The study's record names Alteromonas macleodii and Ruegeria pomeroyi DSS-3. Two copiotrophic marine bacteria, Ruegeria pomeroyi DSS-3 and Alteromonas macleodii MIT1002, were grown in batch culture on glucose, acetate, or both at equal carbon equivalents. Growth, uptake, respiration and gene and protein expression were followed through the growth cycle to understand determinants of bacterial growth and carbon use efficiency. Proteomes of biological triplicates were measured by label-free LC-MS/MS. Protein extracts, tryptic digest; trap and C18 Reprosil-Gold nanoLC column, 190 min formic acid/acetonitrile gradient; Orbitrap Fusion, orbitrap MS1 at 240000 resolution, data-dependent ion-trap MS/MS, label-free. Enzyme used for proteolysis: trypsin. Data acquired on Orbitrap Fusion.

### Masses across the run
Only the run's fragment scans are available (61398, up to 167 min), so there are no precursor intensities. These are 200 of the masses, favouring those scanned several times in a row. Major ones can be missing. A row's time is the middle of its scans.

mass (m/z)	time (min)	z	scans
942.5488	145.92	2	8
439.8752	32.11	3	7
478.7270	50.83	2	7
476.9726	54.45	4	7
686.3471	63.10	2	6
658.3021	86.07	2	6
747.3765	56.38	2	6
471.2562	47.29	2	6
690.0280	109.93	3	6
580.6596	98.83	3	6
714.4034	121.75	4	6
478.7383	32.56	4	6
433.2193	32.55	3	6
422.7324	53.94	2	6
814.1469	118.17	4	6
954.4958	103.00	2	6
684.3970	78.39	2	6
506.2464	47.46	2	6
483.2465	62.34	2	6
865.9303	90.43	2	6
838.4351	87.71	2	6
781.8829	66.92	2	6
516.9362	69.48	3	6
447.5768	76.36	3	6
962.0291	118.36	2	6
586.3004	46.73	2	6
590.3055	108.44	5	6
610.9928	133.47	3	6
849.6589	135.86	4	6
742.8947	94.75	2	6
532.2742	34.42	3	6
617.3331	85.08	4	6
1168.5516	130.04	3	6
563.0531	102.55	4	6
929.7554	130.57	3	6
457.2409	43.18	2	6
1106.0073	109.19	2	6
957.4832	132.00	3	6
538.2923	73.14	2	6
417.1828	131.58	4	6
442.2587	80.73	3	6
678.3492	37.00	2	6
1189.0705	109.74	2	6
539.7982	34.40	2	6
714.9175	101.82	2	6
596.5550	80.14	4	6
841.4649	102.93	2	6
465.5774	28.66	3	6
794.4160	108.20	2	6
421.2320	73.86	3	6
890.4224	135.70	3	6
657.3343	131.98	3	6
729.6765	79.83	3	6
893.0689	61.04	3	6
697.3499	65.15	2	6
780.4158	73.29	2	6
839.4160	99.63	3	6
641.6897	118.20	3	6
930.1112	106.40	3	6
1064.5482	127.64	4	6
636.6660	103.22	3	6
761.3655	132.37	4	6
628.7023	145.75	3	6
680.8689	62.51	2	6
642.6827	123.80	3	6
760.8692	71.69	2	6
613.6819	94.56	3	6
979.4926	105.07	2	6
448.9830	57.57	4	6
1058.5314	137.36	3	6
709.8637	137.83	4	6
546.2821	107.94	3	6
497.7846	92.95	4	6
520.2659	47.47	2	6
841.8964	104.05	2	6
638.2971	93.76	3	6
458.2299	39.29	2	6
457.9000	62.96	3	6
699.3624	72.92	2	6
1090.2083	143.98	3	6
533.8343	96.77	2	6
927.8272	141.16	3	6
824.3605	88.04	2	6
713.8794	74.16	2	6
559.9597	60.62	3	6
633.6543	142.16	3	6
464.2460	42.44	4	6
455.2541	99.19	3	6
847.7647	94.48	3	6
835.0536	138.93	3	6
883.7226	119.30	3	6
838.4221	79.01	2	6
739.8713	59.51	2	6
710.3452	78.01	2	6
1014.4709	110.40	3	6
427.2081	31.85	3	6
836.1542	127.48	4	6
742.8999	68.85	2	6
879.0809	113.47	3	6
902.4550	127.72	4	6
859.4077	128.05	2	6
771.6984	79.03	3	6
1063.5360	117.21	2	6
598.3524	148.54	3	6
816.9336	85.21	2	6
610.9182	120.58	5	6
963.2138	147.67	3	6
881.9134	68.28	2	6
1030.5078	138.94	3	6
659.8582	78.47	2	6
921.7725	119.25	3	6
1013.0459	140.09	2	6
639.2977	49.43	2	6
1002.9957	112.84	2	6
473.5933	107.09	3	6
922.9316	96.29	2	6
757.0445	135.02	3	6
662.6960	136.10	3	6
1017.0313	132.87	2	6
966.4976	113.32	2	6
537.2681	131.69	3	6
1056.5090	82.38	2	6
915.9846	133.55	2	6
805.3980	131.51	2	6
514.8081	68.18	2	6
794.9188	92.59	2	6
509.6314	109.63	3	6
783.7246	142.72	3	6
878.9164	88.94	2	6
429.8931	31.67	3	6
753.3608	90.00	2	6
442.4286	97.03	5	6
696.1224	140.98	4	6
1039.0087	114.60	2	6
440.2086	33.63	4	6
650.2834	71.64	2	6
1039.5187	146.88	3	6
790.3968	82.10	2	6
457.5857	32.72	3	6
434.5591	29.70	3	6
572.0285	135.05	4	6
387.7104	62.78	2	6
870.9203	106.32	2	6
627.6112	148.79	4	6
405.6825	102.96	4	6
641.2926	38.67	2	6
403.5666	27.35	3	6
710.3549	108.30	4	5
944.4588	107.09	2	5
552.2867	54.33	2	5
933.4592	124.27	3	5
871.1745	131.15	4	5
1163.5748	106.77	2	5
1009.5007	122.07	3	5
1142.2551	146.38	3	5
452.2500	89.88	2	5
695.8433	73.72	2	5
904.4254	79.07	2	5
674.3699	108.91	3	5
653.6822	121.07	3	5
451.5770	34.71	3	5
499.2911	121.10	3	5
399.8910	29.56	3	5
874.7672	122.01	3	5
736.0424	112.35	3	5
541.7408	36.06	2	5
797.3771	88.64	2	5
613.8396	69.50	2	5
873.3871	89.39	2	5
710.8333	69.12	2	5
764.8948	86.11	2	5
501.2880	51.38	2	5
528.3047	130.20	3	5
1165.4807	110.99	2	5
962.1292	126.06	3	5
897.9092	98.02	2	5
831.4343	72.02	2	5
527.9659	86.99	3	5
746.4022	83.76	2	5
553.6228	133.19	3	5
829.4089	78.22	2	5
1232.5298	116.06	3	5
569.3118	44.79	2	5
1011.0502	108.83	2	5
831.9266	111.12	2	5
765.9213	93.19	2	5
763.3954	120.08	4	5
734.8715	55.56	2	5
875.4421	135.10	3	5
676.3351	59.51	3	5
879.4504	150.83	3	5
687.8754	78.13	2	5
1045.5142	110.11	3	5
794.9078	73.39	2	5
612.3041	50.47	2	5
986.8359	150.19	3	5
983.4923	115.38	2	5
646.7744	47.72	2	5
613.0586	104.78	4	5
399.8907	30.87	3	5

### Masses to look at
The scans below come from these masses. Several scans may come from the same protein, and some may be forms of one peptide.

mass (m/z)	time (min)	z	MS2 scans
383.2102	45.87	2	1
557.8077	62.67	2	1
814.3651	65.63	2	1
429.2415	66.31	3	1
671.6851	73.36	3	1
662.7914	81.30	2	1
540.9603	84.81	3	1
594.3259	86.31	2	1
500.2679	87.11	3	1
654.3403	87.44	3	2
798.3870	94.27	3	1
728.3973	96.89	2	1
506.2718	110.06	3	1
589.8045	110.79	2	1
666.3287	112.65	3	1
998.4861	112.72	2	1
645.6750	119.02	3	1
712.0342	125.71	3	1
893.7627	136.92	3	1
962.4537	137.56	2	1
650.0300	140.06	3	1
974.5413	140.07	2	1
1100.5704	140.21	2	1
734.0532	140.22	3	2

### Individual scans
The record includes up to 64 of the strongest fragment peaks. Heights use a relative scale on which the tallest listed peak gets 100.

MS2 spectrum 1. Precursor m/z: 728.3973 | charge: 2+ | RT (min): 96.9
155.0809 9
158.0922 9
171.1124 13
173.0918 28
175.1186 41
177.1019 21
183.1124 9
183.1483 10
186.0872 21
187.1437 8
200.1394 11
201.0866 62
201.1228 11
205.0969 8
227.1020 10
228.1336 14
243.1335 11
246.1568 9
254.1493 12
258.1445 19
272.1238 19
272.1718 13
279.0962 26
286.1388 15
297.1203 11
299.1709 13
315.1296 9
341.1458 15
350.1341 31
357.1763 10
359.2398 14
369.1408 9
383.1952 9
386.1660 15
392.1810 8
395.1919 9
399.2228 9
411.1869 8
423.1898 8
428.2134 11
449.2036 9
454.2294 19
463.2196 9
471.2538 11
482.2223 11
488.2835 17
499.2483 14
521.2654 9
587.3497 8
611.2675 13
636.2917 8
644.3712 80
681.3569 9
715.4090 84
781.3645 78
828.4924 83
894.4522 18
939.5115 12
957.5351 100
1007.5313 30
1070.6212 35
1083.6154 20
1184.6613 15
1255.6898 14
Interpreted peaks:
  957.5351 y9
  715.4090 y7
  828.4924 y8
  644.3712 y6
  201.0866 b2
  175.1186 y1
  1070.6212 y10
  173.0918 a2
  186.0872 int(AN)
  272.1238 b3
  488.2835 y4
  386.1660 b4
  1184.6613 y11
  286.1388 int(GVE)
  1255.6898 y12
  499.2483 b5
  228.1336 int(NL)
  359.2398 y3
  611.2675 b6-NH3
  299.1709 int(ANL)
  200.1394 int(NL-CO)
  428.2134 int(EANL)
  297.1203 int(EAN-H2O)
  243.1335 int(LE)
  471.2538 y4-NH3
  482.2223 b5-NH3
  357.1763 int(NLE)
  315.1296 int(EAN)
  399.2228 int(GVEL)
  158.0922 y1-NH3
  246.1568 y2
  369.1408 b4-NH3
  587.3497 y5
Likeliest peptide: AEANLELAGVELAR (0.90)
Source protein: Efflux transporter, RND family, MFP subunit (SPO1398, Q5LTL6)

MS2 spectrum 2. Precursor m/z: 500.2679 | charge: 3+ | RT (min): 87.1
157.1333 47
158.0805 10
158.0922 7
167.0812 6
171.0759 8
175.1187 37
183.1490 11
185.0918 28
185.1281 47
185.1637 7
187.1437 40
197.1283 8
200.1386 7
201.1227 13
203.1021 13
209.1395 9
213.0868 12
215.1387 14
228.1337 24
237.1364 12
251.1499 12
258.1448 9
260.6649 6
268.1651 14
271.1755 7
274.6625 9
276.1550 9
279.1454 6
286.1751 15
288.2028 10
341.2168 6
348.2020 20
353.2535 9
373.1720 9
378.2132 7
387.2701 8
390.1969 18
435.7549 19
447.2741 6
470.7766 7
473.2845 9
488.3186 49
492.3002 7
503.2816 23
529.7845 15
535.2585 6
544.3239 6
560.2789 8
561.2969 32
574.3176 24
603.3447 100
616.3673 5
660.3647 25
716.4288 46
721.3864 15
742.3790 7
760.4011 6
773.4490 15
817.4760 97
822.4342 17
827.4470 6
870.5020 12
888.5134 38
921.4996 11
Interpreted peaks:
  574.3176 y5
  503.2816 y4
  390.1969 y3
  822.4342 y7
  721.3864 y6
  529.7845 y9^2
  203.1021 a2
  213.0868 b2-H2O
  921.4996 y8
  276.1550 y2
  258.1448 y2-H2O
  373.1720 y3-NH3
  560.2789 b5-H2O
  760.4011 b7-H2O
Likeliest peptide: ETPIHVTFALNEK (0.99)
Source protein: Efflux transporter, RND family, MFP subunit (SPO1398, Q5LTL6)
Likely interfering peptide: GGILVSLADR, charge 2, m/z 500.79; its peaks: y1 175.1187, b3 228.1337, b4 341.2168, y5 561.2969, y6 660.3647, y7 773.4490

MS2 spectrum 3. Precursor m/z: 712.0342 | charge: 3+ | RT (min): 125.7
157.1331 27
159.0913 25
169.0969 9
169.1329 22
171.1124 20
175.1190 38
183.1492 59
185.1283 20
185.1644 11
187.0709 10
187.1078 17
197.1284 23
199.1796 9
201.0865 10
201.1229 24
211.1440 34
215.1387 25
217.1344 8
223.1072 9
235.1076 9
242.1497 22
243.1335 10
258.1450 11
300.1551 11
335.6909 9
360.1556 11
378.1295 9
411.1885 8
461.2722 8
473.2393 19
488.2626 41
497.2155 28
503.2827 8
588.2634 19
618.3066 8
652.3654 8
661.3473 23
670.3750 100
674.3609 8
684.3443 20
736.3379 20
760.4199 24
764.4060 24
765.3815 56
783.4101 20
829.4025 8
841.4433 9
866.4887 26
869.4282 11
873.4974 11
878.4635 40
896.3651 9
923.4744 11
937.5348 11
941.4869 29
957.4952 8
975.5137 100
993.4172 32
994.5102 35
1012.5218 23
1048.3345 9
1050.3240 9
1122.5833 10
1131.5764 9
Interpreted peaks:
  975.5137 y8
  765.3815 y6
  488.2626 y8^2
  878.4635 y7
  994.5102 b18^2
  941.4869 b9
  157.1331 a2
  1012.5218 b10
  783.4101 b7
  684.3443 b6
  185.1283 b2
  588.2634 int(PLFDD)
  473.2393 int(PLFD)
  923.4744 b9-H2O
  258.1450 y2-NH3
  1122.5833 y9
  378.1295 int(FDD)
  957.4952 y8-H2O
  503.2827 y4
  618.3066 y5
Likeliest peptide: ALTFHNVGTAFPLFDDLQK (0.99)
Source protein: Branched-chain amino acid ABC transporter, periplasmic branched-chain amino acid binding protein, putative (SPO3291, Q5LNC1)

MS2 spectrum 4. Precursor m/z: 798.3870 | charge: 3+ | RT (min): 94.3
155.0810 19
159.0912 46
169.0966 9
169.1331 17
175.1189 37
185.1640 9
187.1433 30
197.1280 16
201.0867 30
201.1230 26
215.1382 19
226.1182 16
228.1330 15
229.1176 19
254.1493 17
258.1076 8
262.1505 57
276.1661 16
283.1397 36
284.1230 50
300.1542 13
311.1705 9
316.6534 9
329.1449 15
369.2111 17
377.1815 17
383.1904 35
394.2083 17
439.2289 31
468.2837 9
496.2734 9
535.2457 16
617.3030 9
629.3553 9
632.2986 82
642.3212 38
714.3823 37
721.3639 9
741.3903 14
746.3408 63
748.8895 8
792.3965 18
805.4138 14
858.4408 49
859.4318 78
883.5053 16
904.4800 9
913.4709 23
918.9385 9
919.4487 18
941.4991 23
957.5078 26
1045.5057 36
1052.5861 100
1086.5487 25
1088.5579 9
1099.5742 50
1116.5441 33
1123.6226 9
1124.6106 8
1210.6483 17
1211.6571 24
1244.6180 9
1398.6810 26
Interpreted peaks:
  632.2986 y6
  859.4318 y8
  746.3408 y7
  262.1505 y2
  159.0912 imm. W
  175.1189 y1
  283.1397 int(QPG)
  1045.5057 y9
  1116.5441 y10
  439.2289 int(PGLGN)
  201.1230 a2
  1398.6810 y13
  229.1176 b2
  377.1815 y3
  535.2457 y5
  228.1330 int(GLG)
  329.1449 int(AEQ)
  300.1542 b3
  316.6534 y6^2
  1244.6180 y11
Likeliest peptide: EVAEQPGLGNPGQAWLNPGTDSR (0.99)
Source protein: Glycosyl transferase family 2 (SPO1016, Q5LUN7)

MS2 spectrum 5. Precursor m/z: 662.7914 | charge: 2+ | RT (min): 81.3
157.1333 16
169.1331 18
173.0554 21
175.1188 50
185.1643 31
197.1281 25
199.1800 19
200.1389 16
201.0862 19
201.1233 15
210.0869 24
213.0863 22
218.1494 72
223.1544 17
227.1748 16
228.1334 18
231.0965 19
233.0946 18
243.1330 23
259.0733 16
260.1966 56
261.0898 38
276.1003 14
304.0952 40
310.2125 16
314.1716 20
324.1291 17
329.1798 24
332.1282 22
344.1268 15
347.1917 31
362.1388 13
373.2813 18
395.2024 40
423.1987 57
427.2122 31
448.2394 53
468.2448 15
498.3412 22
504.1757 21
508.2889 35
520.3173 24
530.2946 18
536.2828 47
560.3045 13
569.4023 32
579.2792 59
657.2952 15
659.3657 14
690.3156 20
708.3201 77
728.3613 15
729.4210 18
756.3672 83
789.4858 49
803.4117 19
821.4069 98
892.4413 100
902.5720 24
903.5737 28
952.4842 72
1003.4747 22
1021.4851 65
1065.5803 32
Interpreted peaks:
  892.4413 y8
  821.4069 y7
  708.3201 y6
  218.1494 y2
  1021.4851 y9
  579.2792 y5
  448.2394 y4
  304.0952 b3
  347.1917 y3
  329.1798 y3-H2O
  1003.4747 y9-H2O
  332.1282 int(MEA)
  504.1757 b5
  173.0554 b2
  314.1716 int(EAL)
  690.3156 y6-H2O
  200.1389 y2-H2O
  201.1233 y2-NH3
  344.1268 int(EMT-H2O)
  276.1003 a3
  362.1388 int(EMT)
Likeliest peptide: DGMEALEMTEAK (0.99)
Source protein: Branched-chain amino acid ABC transporter, periplasmic branched-chain amino acid binding protein, putative (SPO3291, Q5LNC1)
Likely interfering peptide: VGEHIGYPVIIK, charge 2, m/z 662.88; its peaks: y2 260.1966, y3 373.2813, b4 423.1987, b5 536.2828, y5 569.4023, b7 756.3672, y7 789.4858, y8 902.5720, b9 952.4842

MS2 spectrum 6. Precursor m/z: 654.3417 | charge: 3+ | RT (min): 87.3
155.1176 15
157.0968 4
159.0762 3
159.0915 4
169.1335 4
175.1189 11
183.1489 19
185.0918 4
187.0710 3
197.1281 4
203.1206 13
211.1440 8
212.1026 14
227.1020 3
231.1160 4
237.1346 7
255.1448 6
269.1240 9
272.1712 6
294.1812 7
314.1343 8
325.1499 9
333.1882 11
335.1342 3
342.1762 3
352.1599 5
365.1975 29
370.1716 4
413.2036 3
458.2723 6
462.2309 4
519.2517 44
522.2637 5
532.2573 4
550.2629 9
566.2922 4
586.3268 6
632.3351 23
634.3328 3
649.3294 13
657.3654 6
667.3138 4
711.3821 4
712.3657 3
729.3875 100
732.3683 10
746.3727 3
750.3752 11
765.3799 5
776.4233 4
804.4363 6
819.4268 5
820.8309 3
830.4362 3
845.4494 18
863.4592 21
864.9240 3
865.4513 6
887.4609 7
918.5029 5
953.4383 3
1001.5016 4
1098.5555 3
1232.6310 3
Interpreted peaks:
  729.3875 y7
  519.2517 y5
  365.1975 y7^2
  632.3351 y6
  863.4592 b8
  183.1489 int(LP-CO)
  845.4494 b8-H2O
  212.1026 int(PN)
  649.3294 b6
  175.1189 y1
  750.3752 b7
  333.1882 y3
  732.3683 b7-H2O
  269.1240 int(PNG)
  550.2629 b5
  211.1440 int(LP)
  314.1343 b3
  887.4609 y9
  237.1346 int(VH)
  522.2637 a5
  370.1716 int(PNGT)
  711.3821 y7-H2O
  462.2309 y4
  1001.5016 y10
  157.0968 a2
  185.0918 b2
  566.2922 b11^2
  712.3657 y7-NH3
  159.0762 int(GT)
  227.1020 int(PE)
  413.2036 b4
  1232.6310 b12
  1098.5555 y11
  187.0710 int(GE)
  830.4362 y8
Likeliest peptide: SPEVHVTLPNGTPLGETGR (0.99)
Source protein: Efflux transporter, RND family, MFP subunit (SPO1398, Q5LTL6)

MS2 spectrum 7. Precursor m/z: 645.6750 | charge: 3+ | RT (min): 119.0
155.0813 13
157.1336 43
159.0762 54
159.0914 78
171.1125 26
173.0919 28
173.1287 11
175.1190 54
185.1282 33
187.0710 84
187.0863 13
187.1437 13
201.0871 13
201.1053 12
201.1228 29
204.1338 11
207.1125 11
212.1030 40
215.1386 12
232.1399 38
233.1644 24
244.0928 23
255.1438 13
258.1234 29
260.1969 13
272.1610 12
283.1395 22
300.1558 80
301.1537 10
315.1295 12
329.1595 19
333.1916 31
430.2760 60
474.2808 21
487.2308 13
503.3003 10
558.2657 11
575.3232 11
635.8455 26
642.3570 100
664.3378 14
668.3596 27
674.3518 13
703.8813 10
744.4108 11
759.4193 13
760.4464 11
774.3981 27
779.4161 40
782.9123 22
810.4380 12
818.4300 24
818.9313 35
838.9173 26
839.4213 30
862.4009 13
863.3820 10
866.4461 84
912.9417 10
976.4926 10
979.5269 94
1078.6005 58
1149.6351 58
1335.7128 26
Interpreted peaks:
  642.3570 y6
  979.5269 y9
  866.4461 y8
  187.0710 b2
  300.1558 b3
  159.0914 imm. W
  430.2760 y4
  1149.6351 y11
  1078.6005 y10
  159.0762 a2
  175.1190 y1
  157.1336 int(AI-CO)
  779.4161 y7
  818.9313 y16^2+i
  185.1282 int(AI)
  258.1234 int(AW)
  201.1228 int(LS)
  173.0919 int(TA)
  774.3981 y15-NH3^2
  668.3596 y12^2
  1335.7128 y12
  171.1125 int(AV)
  818.4300 y16^2
  782.9123 y15^2
  329.1595 int(AWA)
  155.0813 int(TA-H2O)
  272.1610 a3
  575.3232 y11^2
  173.1287 int(LS-CO)
  703.8813 y13^2
Likeliest peptide: DAIAGTAWAVLSHPDALAR (0.99)
Source protein: Cytochrome P450 family protein (SPO0226, Q5LX14)

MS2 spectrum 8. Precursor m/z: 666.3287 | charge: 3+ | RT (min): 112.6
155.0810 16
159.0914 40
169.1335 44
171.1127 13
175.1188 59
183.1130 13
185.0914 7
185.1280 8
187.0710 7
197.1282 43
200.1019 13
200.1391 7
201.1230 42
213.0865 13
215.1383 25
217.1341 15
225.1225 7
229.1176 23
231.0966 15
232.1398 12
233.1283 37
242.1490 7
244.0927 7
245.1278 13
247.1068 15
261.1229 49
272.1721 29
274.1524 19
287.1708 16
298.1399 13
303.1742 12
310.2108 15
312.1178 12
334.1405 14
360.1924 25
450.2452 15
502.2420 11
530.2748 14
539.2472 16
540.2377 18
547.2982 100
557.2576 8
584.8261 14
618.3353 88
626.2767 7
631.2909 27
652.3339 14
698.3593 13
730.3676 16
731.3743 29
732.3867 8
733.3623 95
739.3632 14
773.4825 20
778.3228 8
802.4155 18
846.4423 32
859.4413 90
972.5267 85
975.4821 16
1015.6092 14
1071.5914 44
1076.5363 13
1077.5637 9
Interpreted peaks:
  547.2982 y5
  733.3623 y7
  618.3353 y6
  175.1188 y1
  846.4423 y8
  274.1524 y5^2
  975.4821 y9
  539.2472 b5-H2O
  450.2452 y4
  530.2748 y5-NH3
  739.3632 b7-H2O
  652.3339 b6-H2O
  200.1019 b2
  1076.5363 y10
  303.1742 y3
  232.1398 y2
  312.1178 b3-NH3
  557.2576 b5
Likeliest peptide: QAELDLSYTEIDAPFAGR via the M+1 peak (0.99)
Source protein: Efflux transporter, RND family, MFP subunit (SPO1398, Q5LTL6)

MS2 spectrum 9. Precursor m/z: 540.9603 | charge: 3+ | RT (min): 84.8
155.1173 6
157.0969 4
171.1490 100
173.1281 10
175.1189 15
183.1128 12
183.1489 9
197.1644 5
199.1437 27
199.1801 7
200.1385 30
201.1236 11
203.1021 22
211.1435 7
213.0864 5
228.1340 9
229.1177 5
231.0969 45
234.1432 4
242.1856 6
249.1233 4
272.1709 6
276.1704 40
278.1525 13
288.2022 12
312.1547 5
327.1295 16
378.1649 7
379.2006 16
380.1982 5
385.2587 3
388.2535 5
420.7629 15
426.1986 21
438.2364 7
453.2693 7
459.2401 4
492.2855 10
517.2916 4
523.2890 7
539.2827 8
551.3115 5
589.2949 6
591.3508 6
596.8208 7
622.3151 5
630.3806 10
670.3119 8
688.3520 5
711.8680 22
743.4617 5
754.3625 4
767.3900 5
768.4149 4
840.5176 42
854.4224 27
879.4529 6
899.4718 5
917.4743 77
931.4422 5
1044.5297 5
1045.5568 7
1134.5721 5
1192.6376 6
Interpreted peaks: nothing assigned
Likeliest peptide: unassigned

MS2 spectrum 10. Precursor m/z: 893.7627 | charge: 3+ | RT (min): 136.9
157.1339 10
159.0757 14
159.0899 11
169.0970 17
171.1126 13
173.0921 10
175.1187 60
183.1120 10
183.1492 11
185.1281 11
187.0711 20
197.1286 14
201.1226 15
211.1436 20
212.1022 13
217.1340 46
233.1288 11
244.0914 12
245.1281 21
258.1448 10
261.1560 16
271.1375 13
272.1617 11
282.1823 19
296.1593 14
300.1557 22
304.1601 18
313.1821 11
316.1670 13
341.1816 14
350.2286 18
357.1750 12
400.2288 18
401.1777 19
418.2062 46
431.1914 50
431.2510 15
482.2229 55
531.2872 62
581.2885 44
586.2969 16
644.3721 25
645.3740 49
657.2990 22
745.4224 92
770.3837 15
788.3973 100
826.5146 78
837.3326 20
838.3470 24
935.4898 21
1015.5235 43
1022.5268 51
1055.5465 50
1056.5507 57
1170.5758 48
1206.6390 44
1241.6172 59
Interpreted peaks:
  788.3973 b9
  745.4224 y6
  531.2872 y4
  175.1187 y1
  1241.6172 y10
  1056.5507 y8+i
  431.1914 int(PFAD)
  1055.5465 y8
  1170.5758 y9
  418.2062 y3
  644.3721 y5
  657.2990 b8-H2O
  401.1777 b4-H2O
  304.1601 y2
  770.3837 b9-H2O
  159.0757 b2
  316.1670 int(PFA)
  244.0914 int(ADG)
  357.1750 int(LNE)
Likeliest peptide: TGPYAAGGIPFADGYADYFTLLNER (0.90)
Source protein: Branched-chain amino acid ABC transporter, periplasmic branched-chain amino acid binding protein, putative (SPO3291, Q5LNC1)

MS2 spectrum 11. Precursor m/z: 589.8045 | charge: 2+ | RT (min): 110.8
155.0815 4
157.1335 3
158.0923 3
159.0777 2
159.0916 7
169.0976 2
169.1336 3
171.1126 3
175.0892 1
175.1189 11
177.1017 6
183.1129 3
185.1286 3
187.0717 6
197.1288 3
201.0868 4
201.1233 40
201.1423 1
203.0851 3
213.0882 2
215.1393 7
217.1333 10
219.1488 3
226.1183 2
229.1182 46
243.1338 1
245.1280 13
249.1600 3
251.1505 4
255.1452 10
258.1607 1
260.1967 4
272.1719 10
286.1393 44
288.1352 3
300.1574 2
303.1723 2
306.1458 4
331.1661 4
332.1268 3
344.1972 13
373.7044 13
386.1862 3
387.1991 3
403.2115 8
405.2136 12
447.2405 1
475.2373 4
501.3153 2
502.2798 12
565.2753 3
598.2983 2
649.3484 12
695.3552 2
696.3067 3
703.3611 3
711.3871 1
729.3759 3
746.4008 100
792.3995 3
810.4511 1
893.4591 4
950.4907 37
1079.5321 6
Interpreted peaks:
  746.4008 y6
  229.1182 b2
  286.1393 b3
  201.1233 a2
  950.4907 y8
  373.7044 y6^2
  344.1972 int(PFV)
  245.1280 int(FP)
  502.2798 y4
  649.3484 y5
  175.1189 y1
  272.1719 y2
  217.1333 int(FP-CO)
  255.1452 y2-NH3
  403.2115 y3
  187.0717 int(EG)
  1079.5321 y9
  475.2373 int(PFVM)
  386.1862 y3-NH3
  158.0923 y1-NH3
  729.3759 y6-NH3
  159.0777 int(EG-CO)
  447.2405 y7^2
Likeliest peptide: VEGFPFVMPR (0.99)
Source protein: Glycosyl transferase family 2 (SPO1016, Q5LUN7)

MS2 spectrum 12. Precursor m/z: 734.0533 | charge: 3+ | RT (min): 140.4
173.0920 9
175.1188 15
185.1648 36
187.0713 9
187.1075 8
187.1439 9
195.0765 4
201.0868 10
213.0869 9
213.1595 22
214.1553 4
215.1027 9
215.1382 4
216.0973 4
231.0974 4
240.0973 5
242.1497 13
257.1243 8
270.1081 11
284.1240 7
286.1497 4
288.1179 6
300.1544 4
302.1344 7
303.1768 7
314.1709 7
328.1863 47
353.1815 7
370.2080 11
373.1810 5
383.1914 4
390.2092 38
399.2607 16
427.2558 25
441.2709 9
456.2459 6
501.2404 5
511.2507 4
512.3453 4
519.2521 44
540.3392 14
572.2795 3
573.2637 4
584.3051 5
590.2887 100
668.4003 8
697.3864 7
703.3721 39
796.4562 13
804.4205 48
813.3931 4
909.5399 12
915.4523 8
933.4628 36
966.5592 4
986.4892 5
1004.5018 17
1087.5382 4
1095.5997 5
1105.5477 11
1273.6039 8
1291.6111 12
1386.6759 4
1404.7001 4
Interpreted peaks:
  590.2887 y5
  804.4205 y7
  328.1863 b3
  519.2521 y4
  703.3721 y6
  390.2092 y3
  185.1648 a2
  933.4628 y8
  427.2558 b4
  213.1595 b2
  1004.5018 y9
  399.2607 a4
  175.1188 y1
  540.3392 b5
  796.4562 b7
  242.1497 int(LQ)
  909.5399 b8
  1291.6111 y12
  1105.5477 y10
  370.2080 int(LQQ)
  270.1081 int(GET-H2O)
  201.0868 int(AE)
  213.0869 int(ET-H2O)
  187.1439 int(TL-CO)
  187.0713 int(GE)
  215.1027 int(VD)
  173.0920 int(TA)
  668.4003 b6
  915.4523 y8-H2O
  257.1243 int(QQ)
  187.1075 int(VD-CO)
  1273.6039 y12-H2O
  303.1768 y2
  302.1344 int(ETA)
  284.1240 int(ETA-H2O)
  314.1709 int(VDV)
  288.1179 int(GET)
  456.2459 int(DVLQ)
  1095.5997 b10
  373.1810 y3-NH3
  986.4892 y9-H2O
  501.2404 y4-H2O
  215.1382 int(TL)
  573.2637 y5-NH3
  216.0973 int(SQ)
  1404.7001 y13
  231.0974 int(ET)
  512.3453 a5
  214.1553 int(LQ-CO)
  286.1497 y2-NH3
  1087.5382 y10-H2O
  1386.6759 y13-H2O
  300.1544 int(LGE)
  966.5592 b9
  572.2795 y5-H2O
Likeliest peptide: LVDVLQQLGETAETLAESQR (0.99)
Source protein: Efflux transporter, RND family, MFP subunit (SPO1398, Q5LTL6)

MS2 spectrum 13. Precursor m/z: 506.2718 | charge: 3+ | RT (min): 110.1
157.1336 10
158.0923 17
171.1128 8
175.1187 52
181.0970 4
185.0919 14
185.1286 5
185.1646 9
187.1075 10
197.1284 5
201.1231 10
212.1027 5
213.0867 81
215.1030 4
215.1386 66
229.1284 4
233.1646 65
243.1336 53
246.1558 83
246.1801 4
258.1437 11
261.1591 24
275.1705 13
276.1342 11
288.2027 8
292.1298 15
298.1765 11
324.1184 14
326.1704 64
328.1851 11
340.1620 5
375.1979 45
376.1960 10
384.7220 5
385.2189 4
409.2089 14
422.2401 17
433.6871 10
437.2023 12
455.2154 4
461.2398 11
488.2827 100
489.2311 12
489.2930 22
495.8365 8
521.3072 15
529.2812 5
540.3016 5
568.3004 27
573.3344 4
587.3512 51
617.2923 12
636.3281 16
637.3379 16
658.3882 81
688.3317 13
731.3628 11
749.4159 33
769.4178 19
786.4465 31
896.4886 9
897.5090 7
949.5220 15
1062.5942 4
Interpreted peaks:
  488.2827 y4
  246.1558 y2
  213.0867 int(PD)
  658.3882 y6
  215.1386 a2
  326.1704 int(PDL)
  243.1336 b2
  175.1187 y1
  587.3512 y5
  375.1979 y3
  786.4465 y7
  568.3004 b5
  769.4178 y7-NH3
  158.0923 y1-NH3
  292.1298 int(YQ)
  185.0919 int(PD-CO)
  688.3317 int(PDLYQA)
  437.2023 b4-H2O
  489.2311 int(PDLY)
  617.2923 int(PDLYQ)
  731.3628 b6
  171.1128 int(AV)
  384.7220 y7-H2O^2
  540.3016 a5
  455.2154 b4
  1062.5942 y9
  229.1284 y2-NH3
Likeliest peptide: IEPDLYQAVLEAR (0.99)
Source protein: Efflux transporter, RND family, MFP subunit (SPO1398, Q5LTL6)
Likely interfering peptide: LFIDVFQK, charge 2, m/z 505.29; its peaks: b2 261.1591, y2 275.1705, y3 422.2401, y4 521.3072, y6 749.4159, y7 896.4886

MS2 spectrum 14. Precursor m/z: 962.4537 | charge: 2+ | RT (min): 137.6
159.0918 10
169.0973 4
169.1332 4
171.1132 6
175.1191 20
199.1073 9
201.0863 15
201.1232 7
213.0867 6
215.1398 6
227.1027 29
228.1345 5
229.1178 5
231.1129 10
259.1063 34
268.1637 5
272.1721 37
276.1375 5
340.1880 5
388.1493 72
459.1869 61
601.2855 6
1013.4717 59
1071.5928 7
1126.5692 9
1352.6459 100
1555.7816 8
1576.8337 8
Interpreted peaks:
  1352.6459 y11
  388.1493 b3
  459.1869 b4
  1013.4717 y8
  272.1721 y2
  259.1063 b2
  227.1027 int(PE)
  175.1191 y1
  201.0863 int(EA)
  231.1129 a2
  159.0918 imm. W
  199.1073 int(PE-CO)
  601.2855 y5
  340.1880 int(LPE)
Likeliest peptide: (-17.03)-QFEALPELPWEEAEPR (0.90)
Source protein: Glycosyl transferase family 2 (SPO1016, Q5LUN7)

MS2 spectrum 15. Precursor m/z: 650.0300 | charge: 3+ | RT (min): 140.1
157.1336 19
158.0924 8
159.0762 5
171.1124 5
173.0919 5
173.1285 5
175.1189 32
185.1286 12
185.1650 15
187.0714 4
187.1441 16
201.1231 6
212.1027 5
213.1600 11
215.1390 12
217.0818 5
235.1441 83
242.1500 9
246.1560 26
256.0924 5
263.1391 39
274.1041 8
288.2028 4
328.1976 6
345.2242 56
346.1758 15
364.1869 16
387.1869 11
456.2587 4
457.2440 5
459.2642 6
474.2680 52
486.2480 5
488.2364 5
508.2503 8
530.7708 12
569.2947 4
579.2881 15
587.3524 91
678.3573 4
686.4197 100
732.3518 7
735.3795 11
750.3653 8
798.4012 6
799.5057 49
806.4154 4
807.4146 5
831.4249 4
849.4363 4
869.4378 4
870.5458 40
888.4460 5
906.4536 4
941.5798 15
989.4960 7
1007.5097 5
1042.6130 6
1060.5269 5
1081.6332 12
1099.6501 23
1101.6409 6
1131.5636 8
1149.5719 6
Interpreted peaks:
  686.4197 y6
  587.3524 y5
  235.1441 a2
  345.2242 y3
  474.2680 y4
  799.5057 y7
  870.5458 y8
  263.1391 b2
  175.1189 y1
  1099.6501 y11
  157.1336 int(AI-CO)
  187.1441 int(TL-CO)
  364.1869 b3
  185.1650 int(IV-CO)
  346.1758 b3-H2O
  941.5798 y9
  1081.6332 y11-H2O
  185.1286 int(AI)
  215.1390 int(TL)
  213.1600 int(IV)
  387.1869 int(TLGD)
  1131.5636 b12-H2O
  158.0924 y1-NH3
  274.1041 int(GDT)
  750.3653 b7
  989.4960 b10-H2O
  732.3518 b7-H2O
  1149.5719 b12
  459.2642 b4-H2O
  328.1976 y3-NH3
  201.1231 int(VT)
  457.2440 y4-NH3
  1060.5269 b11-H2O
  173.0919 int(TA)
  888.4460 b9-H2O
  159.0762 int(GT)
  256.0924 int(GDT-H2O)
  173.1285 int(VT-CO)
  217.0818 int(DT)
  171.1124 int(LG)
  1007.5097 b10
  187.0714 int(EG)
  831.4249 b8-H2O
  288.2028 y2
  849.4363 b8
  456.2587 y4-H2O
  906.4536 b9
Likeliest peptide: YVTLGDTVGTAAIVLEGLR (0.99)
Source protein: Efflux transporter, RND family, MFP subunit (SPO1398, Q5LTL6)
Likely interfering peptide: LQFDMSAETDAGVAFDAR, charge 3, m/z 648.63; its peaks: b2 242.1500, y2 246.1560, y4 508.2503, y5 579.2881, y6 678.3573, y7 735.3795, y8 806.4154

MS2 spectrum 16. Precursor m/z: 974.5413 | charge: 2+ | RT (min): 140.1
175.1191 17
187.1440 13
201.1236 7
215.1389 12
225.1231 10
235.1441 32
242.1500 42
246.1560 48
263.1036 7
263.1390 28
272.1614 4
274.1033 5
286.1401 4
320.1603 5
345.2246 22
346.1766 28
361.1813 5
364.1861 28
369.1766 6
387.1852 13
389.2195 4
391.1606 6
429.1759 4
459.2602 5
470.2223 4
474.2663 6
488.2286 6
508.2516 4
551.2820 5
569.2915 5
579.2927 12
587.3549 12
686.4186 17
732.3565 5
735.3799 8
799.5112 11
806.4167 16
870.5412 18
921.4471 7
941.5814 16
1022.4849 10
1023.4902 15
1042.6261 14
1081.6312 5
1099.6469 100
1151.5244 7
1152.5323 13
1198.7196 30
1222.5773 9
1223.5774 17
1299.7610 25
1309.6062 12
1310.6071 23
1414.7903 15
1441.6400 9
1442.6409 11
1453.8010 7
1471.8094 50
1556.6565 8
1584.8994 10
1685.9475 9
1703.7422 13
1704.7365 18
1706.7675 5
The same neutral mass as scan 15, in a different charge state and at about the same time. The peaks in common include that scan's y3, y4, y5, y6, y7, y8, y9 and y11.
Interpreted peaks:
  1099.6469 y11
  1471.8094 y15
  235.1441 a2
  1198.7196 y12
  346.1766 b3-H2O
  364.1861 b3
  263.1390 b2
  1299.7610 y13
  345.2246 y3
  870.5412 y8
  686.4186 y6
  175.1191 y1
  941.5814 y9
  1414.7903 y14
  1042.6261 y10
  187.1440 int(TL-CO)
  387.1852 int(TLGD)
  215.1389 int(TL)
  587.3549 y5
  799.5112 y7
  1584.8994 y16
  1685.9475 y17
  201.1236 int(VT)
  1453.8010 y15-H2O
  474.2663 y4
  1081.6312 y11-H2O
  732.3565 b7-H2O
  274.1033 int(GDT)
  459.2602 b4-H2O
  286.1401 int(LGD)
  272.1614 int(TLG)
Likeliest peptide: YVTLGDTVGTAAIVLEGLR (0.99)
Source protein: Efflux transporter, RND family, MFP subunit (SPO1398, Q5LTL6)

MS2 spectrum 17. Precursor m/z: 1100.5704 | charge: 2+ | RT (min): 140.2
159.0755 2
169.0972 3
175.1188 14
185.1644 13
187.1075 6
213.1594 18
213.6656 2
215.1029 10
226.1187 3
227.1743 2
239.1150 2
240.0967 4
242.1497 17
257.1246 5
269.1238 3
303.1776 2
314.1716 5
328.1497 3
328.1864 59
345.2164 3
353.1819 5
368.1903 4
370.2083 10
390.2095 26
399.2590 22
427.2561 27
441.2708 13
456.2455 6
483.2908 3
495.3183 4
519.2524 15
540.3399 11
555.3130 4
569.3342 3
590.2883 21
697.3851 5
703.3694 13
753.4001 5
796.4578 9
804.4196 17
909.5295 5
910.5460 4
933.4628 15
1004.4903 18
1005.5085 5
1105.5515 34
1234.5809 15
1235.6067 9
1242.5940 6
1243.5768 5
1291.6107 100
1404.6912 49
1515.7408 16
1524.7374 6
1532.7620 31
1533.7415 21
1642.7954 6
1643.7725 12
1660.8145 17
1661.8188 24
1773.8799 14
The same neutral mass as scan 12, at another charge and at about the same time. The peaks in common include scan 12's y5, y6, y7, y8, y9, y10, y12 and y13.
Interpreted peaks:
  1291.6107 y12
  328.1864 b3
  1404.6912 y13
  1105.5515 y10
  1532.7620 y14
  427.2561 b4
  390.2095 y3
  1661.8188 y15+i
  399.2590 a4
  590.2883 y5
  213.1594 b2
  1004.4903 y9
  804.4196 y7
  1660.8145 y15
  242.1497 int(LQ)
  1515.7408 y14-NH3
  519.2524 y4
  1234.5809 y11
  933.4628 y8
  175.1188 y1
  1773.8799 y16
  703.3694 y6
  185.1644 a2
  1643.7725 y15-NH3
  540.3399 b5
  370.2083 int(LQQ)
  215.1029 int(VD)
  796.4578 b7
  187.1075 int(VD-CO)
  456.2455 int(DVLQ)
  1642.7954 y15-H2O
  314.1716 int(VDV)
  257.1246 int(QQ)
  909.5295 b8
  483.2908 int(LQQL)
  303.1776 y2
Likeliest peptide: LVDVLQQLGETAETLAESQR (0.99)
Source protein: Efflux transporter, RND family, MFP subunit (SPO1398, Q5LTL6)

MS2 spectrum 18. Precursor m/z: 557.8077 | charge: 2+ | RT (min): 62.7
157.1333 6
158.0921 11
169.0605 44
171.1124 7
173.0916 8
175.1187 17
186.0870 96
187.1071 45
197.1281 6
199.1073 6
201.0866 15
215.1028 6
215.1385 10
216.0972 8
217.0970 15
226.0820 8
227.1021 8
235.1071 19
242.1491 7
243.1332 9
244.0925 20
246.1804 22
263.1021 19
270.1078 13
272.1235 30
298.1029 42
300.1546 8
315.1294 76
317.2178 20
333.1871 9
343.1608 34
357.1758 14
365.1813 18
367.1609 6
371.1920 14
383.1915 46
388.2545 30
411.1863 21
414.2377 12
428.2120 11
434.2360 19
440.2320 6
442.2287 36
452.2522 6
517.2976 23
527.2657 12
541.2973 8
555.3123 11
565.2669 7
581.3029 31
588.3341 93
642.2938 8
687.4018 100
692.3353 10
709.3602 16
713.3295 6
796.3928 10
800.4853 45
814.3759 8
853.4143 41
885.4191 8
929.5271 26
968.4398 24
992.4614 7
Interpreted peaks:
  687.4018 y7
  186.0870 b2
  588.3341 y6
  315.1294 b3
  800.4853 y8
  169.0605 b2-NH3
  298.1029 b3-NH3
  343.1608 int(AEAA)
  272.1235 int(AEA)
  388.2545 y4
  929.5271 y9
  517.2976 y5
  246.1804 y2
  411.1863 b4-NH3
  244.0925 int(NE)
  317.2178 y3
  201.0866 int(AE)
  371.1920 int(VAEA)
  357.1758 int(NEL)
  428.2120 b4
  158.0921 a2
  215.1385 int(EL-CO)
  243.1332 int(EL)
  216.0972 int(NE-CO)
  226.0820 int(NE-H2O)
  300.1546 int(VAE)
  171.1124 int(VA)
  242.1491 int(AAV)
Likeliest peptide: ANELVAEAAVK (0.99)
Source protein: Efflux transporter, RND family, MFP subunit (SPO1398, Q5LTL6)
Likely interfering peptide: ATLPEGTLATADSGAHR, charge 3, m/z 556.62; its peaks: b2 173.0916, y1 175.1187, y4 440.2320, y5 527.2657, y6 642.2938, y7 713.3295, y8 814.3759, y9 885.4191

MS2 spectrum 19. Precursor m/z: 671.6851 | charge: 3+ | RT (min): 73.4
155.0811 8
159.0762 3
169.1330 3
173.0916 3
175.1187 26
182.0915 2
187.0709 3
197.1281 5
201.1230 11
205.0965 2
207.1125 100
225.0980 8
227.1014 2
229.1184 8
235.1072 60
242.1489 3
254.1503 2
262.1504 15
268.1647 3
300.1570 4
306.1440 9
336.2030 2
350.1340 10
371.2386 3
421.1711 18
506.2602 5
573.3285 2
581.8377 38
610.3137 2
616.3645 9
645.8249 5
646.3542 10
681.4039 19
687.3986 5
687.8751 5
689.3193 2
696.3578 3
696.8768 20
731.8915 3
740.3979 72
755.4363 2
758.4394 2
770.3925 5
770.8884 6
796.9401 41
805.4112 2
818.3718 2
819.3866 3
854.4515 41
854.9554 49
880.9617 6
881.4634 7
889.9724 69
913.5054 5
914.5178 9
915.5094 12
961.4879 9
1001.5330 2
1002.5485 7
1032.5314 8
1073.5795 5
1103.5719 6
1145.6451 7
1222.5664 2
Interpreted peaks:
  207.1125 a2
  740.3979 y14^2
  889.9724 y17^2
  235.1072 b2
  854.9554 y16^2+i
  796.9401 y15^2
  854.4515 y16^2
  581.8377 y11^2
  175.1187 y1
  696.8768 y13^2
  681.4039 y7
  421.1711 b4
  201.1230 int(IS)
  350.1340 int(YAD)
  646.3542 y12^2
  306.1440 b3
  229.1184 int(DI)
  155.0811 int(PG)
  881.4634 y17-NH3^2
  1145.6451 y11-NH3
  880.9617 y17-H2O^2
  687.8751 y13-H2O^2
  197.1281 int(PV)
  300.1570 int(ADI)
  159.0762 int(AD-CO)
  169.1330 int(PV-CO)
  187.0709 int(AD)
  731.8915 y14-NH3^2
  573.3285 y11-NH3^2
  227.1014 int(EP)
  254.1503 int(PGV)
Likeliest peptide: AYADISTEPVREPGPGVVR (0.99)
Source protein: Glycosyl transferase family 2 (SPO1016, Q5LUN7)

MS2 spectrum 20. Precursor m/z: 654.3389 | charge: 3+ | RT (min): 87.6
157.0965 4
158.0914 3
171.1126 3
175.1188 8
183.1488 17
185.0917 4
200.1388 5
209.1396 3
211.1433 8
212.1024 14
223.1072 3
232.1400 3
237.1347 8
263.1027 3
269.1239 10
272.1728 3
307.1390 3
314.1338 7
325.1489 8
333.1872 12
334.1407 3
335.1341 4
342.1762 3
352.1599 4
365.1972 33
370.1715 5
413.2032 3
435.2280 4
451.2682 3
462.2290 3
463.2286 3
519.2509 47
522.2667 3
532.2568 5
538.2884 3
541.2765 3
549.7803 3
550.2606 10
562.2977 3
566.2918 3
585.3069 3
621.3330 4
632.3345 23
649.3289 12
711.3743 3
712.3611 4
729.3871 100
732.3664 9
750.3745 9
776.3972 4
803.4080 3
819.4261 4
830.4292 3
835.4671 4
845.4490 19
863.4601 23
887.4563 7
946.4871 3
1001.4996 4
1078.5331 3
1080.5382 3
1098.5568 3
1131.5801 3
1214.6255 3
Same precursor as scan 6 and at about the same time. Recurring here: scan 6's y5, y6, y7, y7^2, y8, y9, y10 and y11.
Interpreted peaks:
  729.3871 y7
  519.2509 y5
  365.1972 y7^2
  863.4601 b8
  632.3345 y6
  845.4490 b8-H2O
  183.1488 int(LP-CO)
  212.1024 int(PN)
  333.1872 y3
  649.3289 b6
  550.2606 b5
  269.1239 int(PNG)
  732.3664 b7-H2O
  750.3745 b7
  175.1188 y1
  211.1433 int(LP)
  237.1347 int(VH)
  887.4563 y9
  314.1338 b3
  370.1715 int(PNGT)
  1001.4996 y10
  185.0917 b2
  435.2280 y9-H2O^2
  712.3611 y7-NH3
  835.4671 a8
  157.0965 a2
  621.3330 a6
  522.2667 a5
  463.2286 int(PEVH)
  413.2032 b4
  711.3743 y7-H2O
  566.2918 b11^2
  1080.5382 y11-H2O
  451.2682 int(HVTL)
  462.2290 y4
  223.1072 y4-NH3^2
  232.1400 y2
  209.1396 int(VH-CO)
  158.0914 y1-NH3
  1131.5801 b11
  549.7803 y11^2
  1098.5568 y11
  830.4292 y8
  562.2977 int(PEVHV)
  171.1126 int(LG)
Likeliest peptide: SPEVHVTLPNGTPLGETGR (0.99)
Source protein: Efflux transporter, RND family, MFP subunit (SPO1398, Q5LTL6)

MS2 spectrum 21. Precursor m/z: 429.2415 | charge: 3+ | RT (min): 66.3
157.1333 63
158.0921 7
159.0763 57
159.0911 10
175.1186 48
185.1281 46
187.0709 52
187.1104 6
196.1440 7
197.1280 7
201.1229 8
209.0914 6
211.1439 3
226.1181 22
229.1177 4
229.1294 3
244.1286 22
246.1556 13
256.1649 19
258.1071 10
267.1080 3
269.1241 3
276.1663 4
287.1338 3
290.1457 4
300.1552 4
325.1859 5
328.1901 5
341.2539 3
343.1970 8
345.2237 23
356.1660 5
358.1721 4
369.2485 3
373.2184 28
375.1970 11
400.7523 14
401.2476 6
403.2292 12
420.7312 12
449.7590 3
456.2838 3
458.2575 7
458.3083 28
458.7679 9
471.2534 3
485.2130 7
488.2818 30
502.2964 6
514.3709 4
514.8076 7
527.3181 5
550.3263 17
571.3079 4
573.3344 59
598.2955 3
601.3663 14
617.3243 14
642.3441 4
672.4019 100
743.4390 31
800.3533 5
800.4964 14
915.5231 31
Interpreted peaks:
  672.4019 y6
  573.3344 y5
  159.0763 a2
  187.0709 b2
  175.1186 y1
  915.5231 y8
  458.3083 y4
  345.2237 y3
  244.1286 int(DK)
  550.3263 y10^2
  400.7523 y7^2
  800.4964 y7
  246.1556 y2
  258.1071 b3
  343.1970 int(DKV)
  201.1229 int(ID-CO)
  514.8076 y9^2
  158.0921 y1-NH3
  328.1901 y6-NH3^2
  229.1177 int(ID)
  300.1552 int(AID)
  229.1294 y2-NH3
  456.2838 int(IDKV)
  471.2534 b9^2
Likeliest peptide: GEAIDKVDIVAR (0.99)
Source protein: Efflux transporter, RND family, MFP subunit (SPO1398, Q5LTL6)
Likely interfering peptide: LAALLAER, charge 2, m/z 428.77; its peaks: b2 185.1281, b3 256.1649, b4 369.2485, y3 375.1970, y4 488.2818, y5 601.3663, y7 743.4390

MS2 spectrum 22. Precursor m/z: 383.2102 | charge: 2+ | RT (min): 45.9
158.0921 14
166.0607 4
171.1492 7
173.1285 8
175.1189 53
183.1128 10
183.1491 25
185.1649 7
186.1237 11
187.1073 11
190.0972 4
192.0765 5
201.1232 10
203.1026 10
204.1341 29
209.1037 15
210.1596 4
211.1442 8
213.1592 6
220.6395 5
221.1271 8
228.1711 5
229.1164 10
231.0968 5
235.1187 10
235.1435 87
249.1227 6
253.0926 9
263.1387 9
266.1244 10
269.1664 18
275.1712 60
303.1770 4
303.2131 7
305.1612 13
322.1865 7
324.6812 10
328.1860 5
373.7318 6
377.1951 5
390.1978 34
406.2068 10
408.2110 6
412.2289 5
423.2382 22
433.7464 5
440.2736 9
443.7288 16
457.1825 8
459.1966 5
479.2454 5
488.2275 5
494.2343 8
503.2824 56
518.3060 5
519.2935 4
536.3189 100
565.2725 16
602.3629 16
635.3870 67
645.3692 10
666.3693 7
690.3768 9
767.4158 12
Interpreted peaks:
  235.1435 a2
  275.1712 y3
  503.2824 y5
  390.1978 y4
  204.1341 y2
  186.1237 y2-H2O
  187.1073 y2-NH3
  263.1387 b2
  328.1860 int(VID)
Likeliest peptide: YVIDAGK (0.95)
Source protein: Branched-chain amino acid ABC transporter, periplasmic branched-chain amino acid binding protein, putative (SPO3291, Q5LNC1)
Likely interfering peptide: AHGIDAVVTEPHKR, charge 4, m/z 383.21; its peaks: y1 175.1189, b2 209.1037, b3 266.1244, y2 303.2131, y3 440.2736, b5 494.2343, b6 565.2725, y5 666.3693, y6 767.4158

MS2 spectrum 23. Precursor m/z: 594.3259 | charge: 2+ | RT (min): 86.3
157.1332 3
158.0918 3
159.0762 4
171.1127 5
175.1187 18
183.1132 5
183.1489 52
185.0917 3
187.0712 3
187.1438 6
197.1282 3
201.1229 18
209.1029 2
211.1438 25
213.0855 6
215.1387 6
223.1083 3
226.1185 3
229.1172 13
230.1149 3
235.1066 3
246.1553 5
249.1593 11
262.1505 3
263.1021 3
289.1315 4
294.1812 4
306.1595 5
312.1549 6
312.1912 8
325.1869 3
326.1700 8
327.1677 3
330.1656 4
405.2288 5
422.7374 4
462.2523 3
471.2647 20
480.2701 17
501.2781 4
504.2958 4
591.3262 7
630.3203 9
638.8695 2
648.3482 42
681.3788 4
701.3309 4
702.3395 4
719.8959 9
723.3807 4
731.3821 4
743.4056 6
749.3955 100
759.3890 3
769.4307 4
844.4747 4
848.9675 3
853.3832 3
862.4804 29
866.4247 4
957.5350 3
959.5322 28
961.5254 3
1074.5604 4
Interpreted peaks:
  749.3955 y7
  183.1489 int(PL-CO)
  648.3482 y6
  862.4804 y8
  959.5322 y9
  211.1438 int(PL)
  471.2647 y9-H2O^2
  201.1229 a2
  175.1187 y1
  480.2701 y9^2
  229.1172 b2
  326.1700 b3
  312.1912 int(PLT)
  591.3262 y5
  215.1387 int(LT)
  213.0855 int(DP)
  187.1438 int(LT-CO)
  405.2288 y3
  306.1595 y2
  422.7374 y8-H2O^2
  504.2958 y4
  289.1315 y2-NH3
  844.4747 y8-H2O
  294.1812 int(PLT-H2O)
  731.3821 y7-H2O
  159.0762 int(TG)
  1074.5604 y10
  158.0918 y1-NH3
  197.1282 int(LT-H2O)
  185.0917 int(DP-CO)
Likeliest peptide: IDPLTGSVVMR (0.99)
Source protein: Efflux transporter, RND family, MFP subunit (SPO1398, Q5LTL6)

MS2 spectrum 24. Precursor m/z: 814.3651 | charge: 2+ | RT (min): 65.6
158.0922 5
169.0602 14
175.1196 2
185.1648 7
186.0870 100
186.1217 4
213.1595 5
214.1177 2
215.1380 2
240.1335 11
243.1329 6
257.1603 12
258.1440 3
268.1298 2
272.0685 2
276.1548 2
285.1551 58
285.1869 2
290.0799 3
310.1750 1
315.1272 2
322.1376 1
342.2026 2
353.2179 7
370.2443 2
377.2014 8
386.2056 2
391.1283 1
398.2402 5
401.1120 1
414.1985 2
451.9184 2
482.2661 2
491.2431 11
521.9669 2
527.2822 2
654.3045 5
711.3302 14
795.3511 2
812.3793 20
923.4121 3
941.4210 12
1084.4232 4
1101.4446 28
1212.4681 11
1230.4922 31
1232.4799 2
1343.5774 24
Interpreted peaks:
  186.0870 b2
  285.1551 b3
  1230.4922 y10
  1101.4446 y9
  1343.5774 y11
  812.3793 y7
  711.3302 y6
  169.0602 b2-NH3
  257.1603 a3
  941.4210 y8
  491.2431 y4
  377.2014 y3
  185.1648 int(VL-CO)
  243.1329 int(LE)
  654.3045 y5
  398.2402 b4
  158.0922 a2
  213.1595 int(VL)
  1084.4232 y9-NH3
  186.1217 int(NV-CO)
  258.1440 y2-H2O
  290.0799 int(EC(+57.02))
  923.4121 y8-H2O
  527.2822 b5
  272.0685 int(EC(+57.02)-H2O)
  276.1548 y2
  215.1380 int(LE-CO)
  268.1298 b3-NH3
  214.1177 int(NV)
  795.3511 y7-NH3
  342.2026 int(VLE)
  370.2443 a4
  391.1283 int(C(+57.02)ET)
  322.1376 int(TGY)
Likeliest peptide: ANVLEC(+57.02)ETGYNTEK (0.99)
Source protein: Branched-chain amino acid ABC transporter, periplasmic branched-chain amino acid binding protein, putative (SPO3291, Q5LNC1)

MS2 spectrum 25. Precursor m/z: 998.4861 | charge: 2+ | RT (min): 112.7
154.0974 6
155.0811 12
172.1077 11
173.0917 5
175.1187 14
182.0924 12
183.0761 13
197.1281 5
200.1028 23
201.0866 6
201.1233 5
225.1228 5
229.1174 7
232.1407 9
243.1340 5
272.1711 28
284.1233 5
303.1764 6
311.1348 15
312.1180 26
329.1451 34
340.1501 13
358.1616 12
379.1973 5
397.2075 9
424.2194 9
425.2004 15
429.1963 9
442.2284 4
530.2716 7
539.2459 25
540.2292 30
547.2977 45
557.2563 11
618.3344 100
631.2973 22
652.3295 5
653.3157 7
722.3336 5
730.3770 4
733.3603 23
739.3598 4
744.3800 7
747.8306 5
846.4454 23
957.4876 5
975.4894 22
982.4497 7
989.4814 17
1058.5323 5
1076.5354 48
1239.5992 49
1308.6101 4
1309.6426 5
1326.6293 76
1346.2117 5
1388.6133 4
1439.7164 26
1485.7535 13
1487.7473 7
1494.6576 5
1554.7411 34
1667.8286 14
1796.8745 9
Interpreted peaks:
  618.3344 y6
  1326.6293 y12
  1239.5992 y11
  1076.5354 y10
  547.2977 y5
  329.1451 b3
  1554.7411 y14
  540.2292 b5-NH3
  1439.7164 y13
  312.1180 b3-NH3
  539.2459 b5-H2O
  200.1028 b2
  733.3603 y7
  846.4454 y8
  975.4894 y9
  989.4814 precursor-H2O^2
  425.2004 b4-NH3
  311.1348 b3-H2O
  175.1187 y1
  1667.8286 y15
  183.0761 b2-NH3
  340.1501 int(ELD-H2O)
  182.0924 b2-H2O
  358.1616 int(ELD)
  172.1077 a2
  557.2563 b5
  397.2075 int(IDAP)
  1796.8745 y16
  424.2194 b4-H2O
  232.1407 y2
  429.1963 int(AELD)
  653.3157 b6-NH3
  229.1174 int(LD)
  530.2716 y5-NH3
  303.1764 y3
  201.0866 int(AE)
  243.1340 int(EL)
  1058.5323 y10-H2O
  201.1233 int(LS)
  225.1228 int(EL-H2O)
  652.3295 b6-H2O
  173.0917 int(AE-CO)
  284.1233 int(DAP)
  1308.6101 y12-H2O
  442.2284 b4
  739.3598 b7-H2O
Likeliest peptide: QAELDLSYTEIDAPFAGR (0.99)
Source protein: Efflux transporter, RND family, MFP subunit (SPO1398, Q5LTL6)

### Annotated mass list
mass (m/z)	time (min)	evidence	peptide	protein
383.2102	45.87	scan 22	YVIDAGK	Branched-chain amino acid ABC transporter, periplasmic branched-chain amino acid binding protein, putative (Q5LNC1)
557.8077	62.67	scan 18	ANELVAEAAVK	Efflux transporter, RND family, MFP subunit (Q5LTL6)
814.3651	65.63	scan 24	ANVLEC(+57.02)ETGYNTEK	Branched-chain amino acid ABC transporter, periplasmic branched-chain amino acid binding protein, putative (Q5LNC1)
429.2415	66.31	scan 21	GEAIDKVDIVAR	Efflux transporter, RND family, MFP subunit (Q5LTL6)
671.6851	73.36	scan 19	AYADISTEPVREPGPGVVR	Glycosyl transferase family 2 (Q5LUN7)
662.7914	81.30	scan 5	DGMEALEMTEAK	Branched-chain amino acid ABC transporter, periplasmic branched-chain amino acid binding protein, putative (Q5LNC1)
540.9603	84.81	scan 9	unlabelled	-
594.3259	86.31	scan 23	IDPLTGSVVMR	Efflux transporter, RND family, MFP subunit (Q5LTL6)
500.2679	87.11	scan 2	ETPIHVTFALNEK	Efflux transporter, RND family, MFP subunit (Q5LTL6)
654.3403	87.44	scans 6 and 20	SPEVHVTLPNGTPLGETGR	Efflux transporter, RND family, MFP subunit (Q5LTL6)
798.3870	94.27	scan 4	EVAEQPGLGNPGQAWLNPGTDSR	Glycosyl transferase family 2 (Q5LUN7)
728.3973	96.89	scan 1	AEANLELAGVELAR	Efflux transporter, RND family, MFP subunit (Q5LTL6)
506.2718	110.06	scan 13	IEPDLYQAVLEAR	Efflux transporter, RND family, MFP subunit (Q5LTL6)
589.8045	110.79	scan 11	VEGFPFVMPR	Glycosyl transferase family 2 (Q5LUN7)
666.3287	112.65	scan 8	QAELDLSYTEIDAPFAGR via the M+1 peak	Efflux transporter, RND family, MFP subunit (Q5LTL6)
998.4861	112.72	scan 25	QAELDLSYTEIDAPFAGR	Efflux transporter, RND family, MFP subunit (Q5LTL6)
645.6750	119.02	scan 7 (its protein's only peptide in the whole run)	DAIAGTAWAVLSHPDALAR	Cytochrome P450 family protein (Q5LX14) (rests on one peptide)
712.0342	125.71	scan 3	ALTFHNVGTAFPLFDDLQK	Branched-chain amino acid ABC transporter, periplasmic branched-chain amino acid binding protein, putative (Q5LNC1)
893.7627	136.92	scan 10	TGPYAAGGIPFADGYADYFTLLNER	Branched-chain amino acid ABC transporter, periplasmic branched-chain amino acid binding protein, putative (Q5LNC1)
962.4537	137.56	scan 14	(-17.03)-QFEALPELPWEEAEPR	Glycosyl transferase family 2 (Q5LUN7)
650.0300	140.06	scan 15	YVTLGDTVGTAAIVLEGLR	Efflux transporter, RND family, MFP subunit (Q5LTL6)
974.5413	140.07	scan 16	YVTLGDTVGTAAIVLEGLR	Efflux transporter, RND family, MFP subunit (Q5LTL6)
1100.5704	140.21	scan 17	LVDVLQQLGETAETLAESQR	Efflux transporter, RND family, MFP subunit (Q5LTL6)
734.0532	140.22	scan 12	LVDVLQQLGETAETLAESQR	Efflux transporter, RND family, MFP subunit (Q5LTL6)

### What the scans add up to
- Scans 1, 2, 6, 8, 12, 13, 15, 16, 17, 18, 20, 21, 23 and 25: 10 peptides of Efflux transporter, RND family, MFP subunit (SPO1398, Q5LTL6). These scans cover residues 95-106, 131-143, 150-163, 183-193, 201-218, 243-255, 257-295, 303-313 and 371-389 of its 419 residues.
- Scans 3, 5, 10, 22 and 24: 5 peptides of Branched-chain amino acid ABC transporter, periplasmic branched-chain amino acid binding protein, putative (SPO3291, Q5LNC1). These scans cover residues 32-56, 65-78, 271-296 and 342-353 of its 427 residues.
- Scans 4, 11, 14 and 19: 4 peptides of Glycosyl transferase family 2 (SPO1016, Q5LUN7). These scans cover residues 213-222, 246-268 and 273-307 of its 326 residues.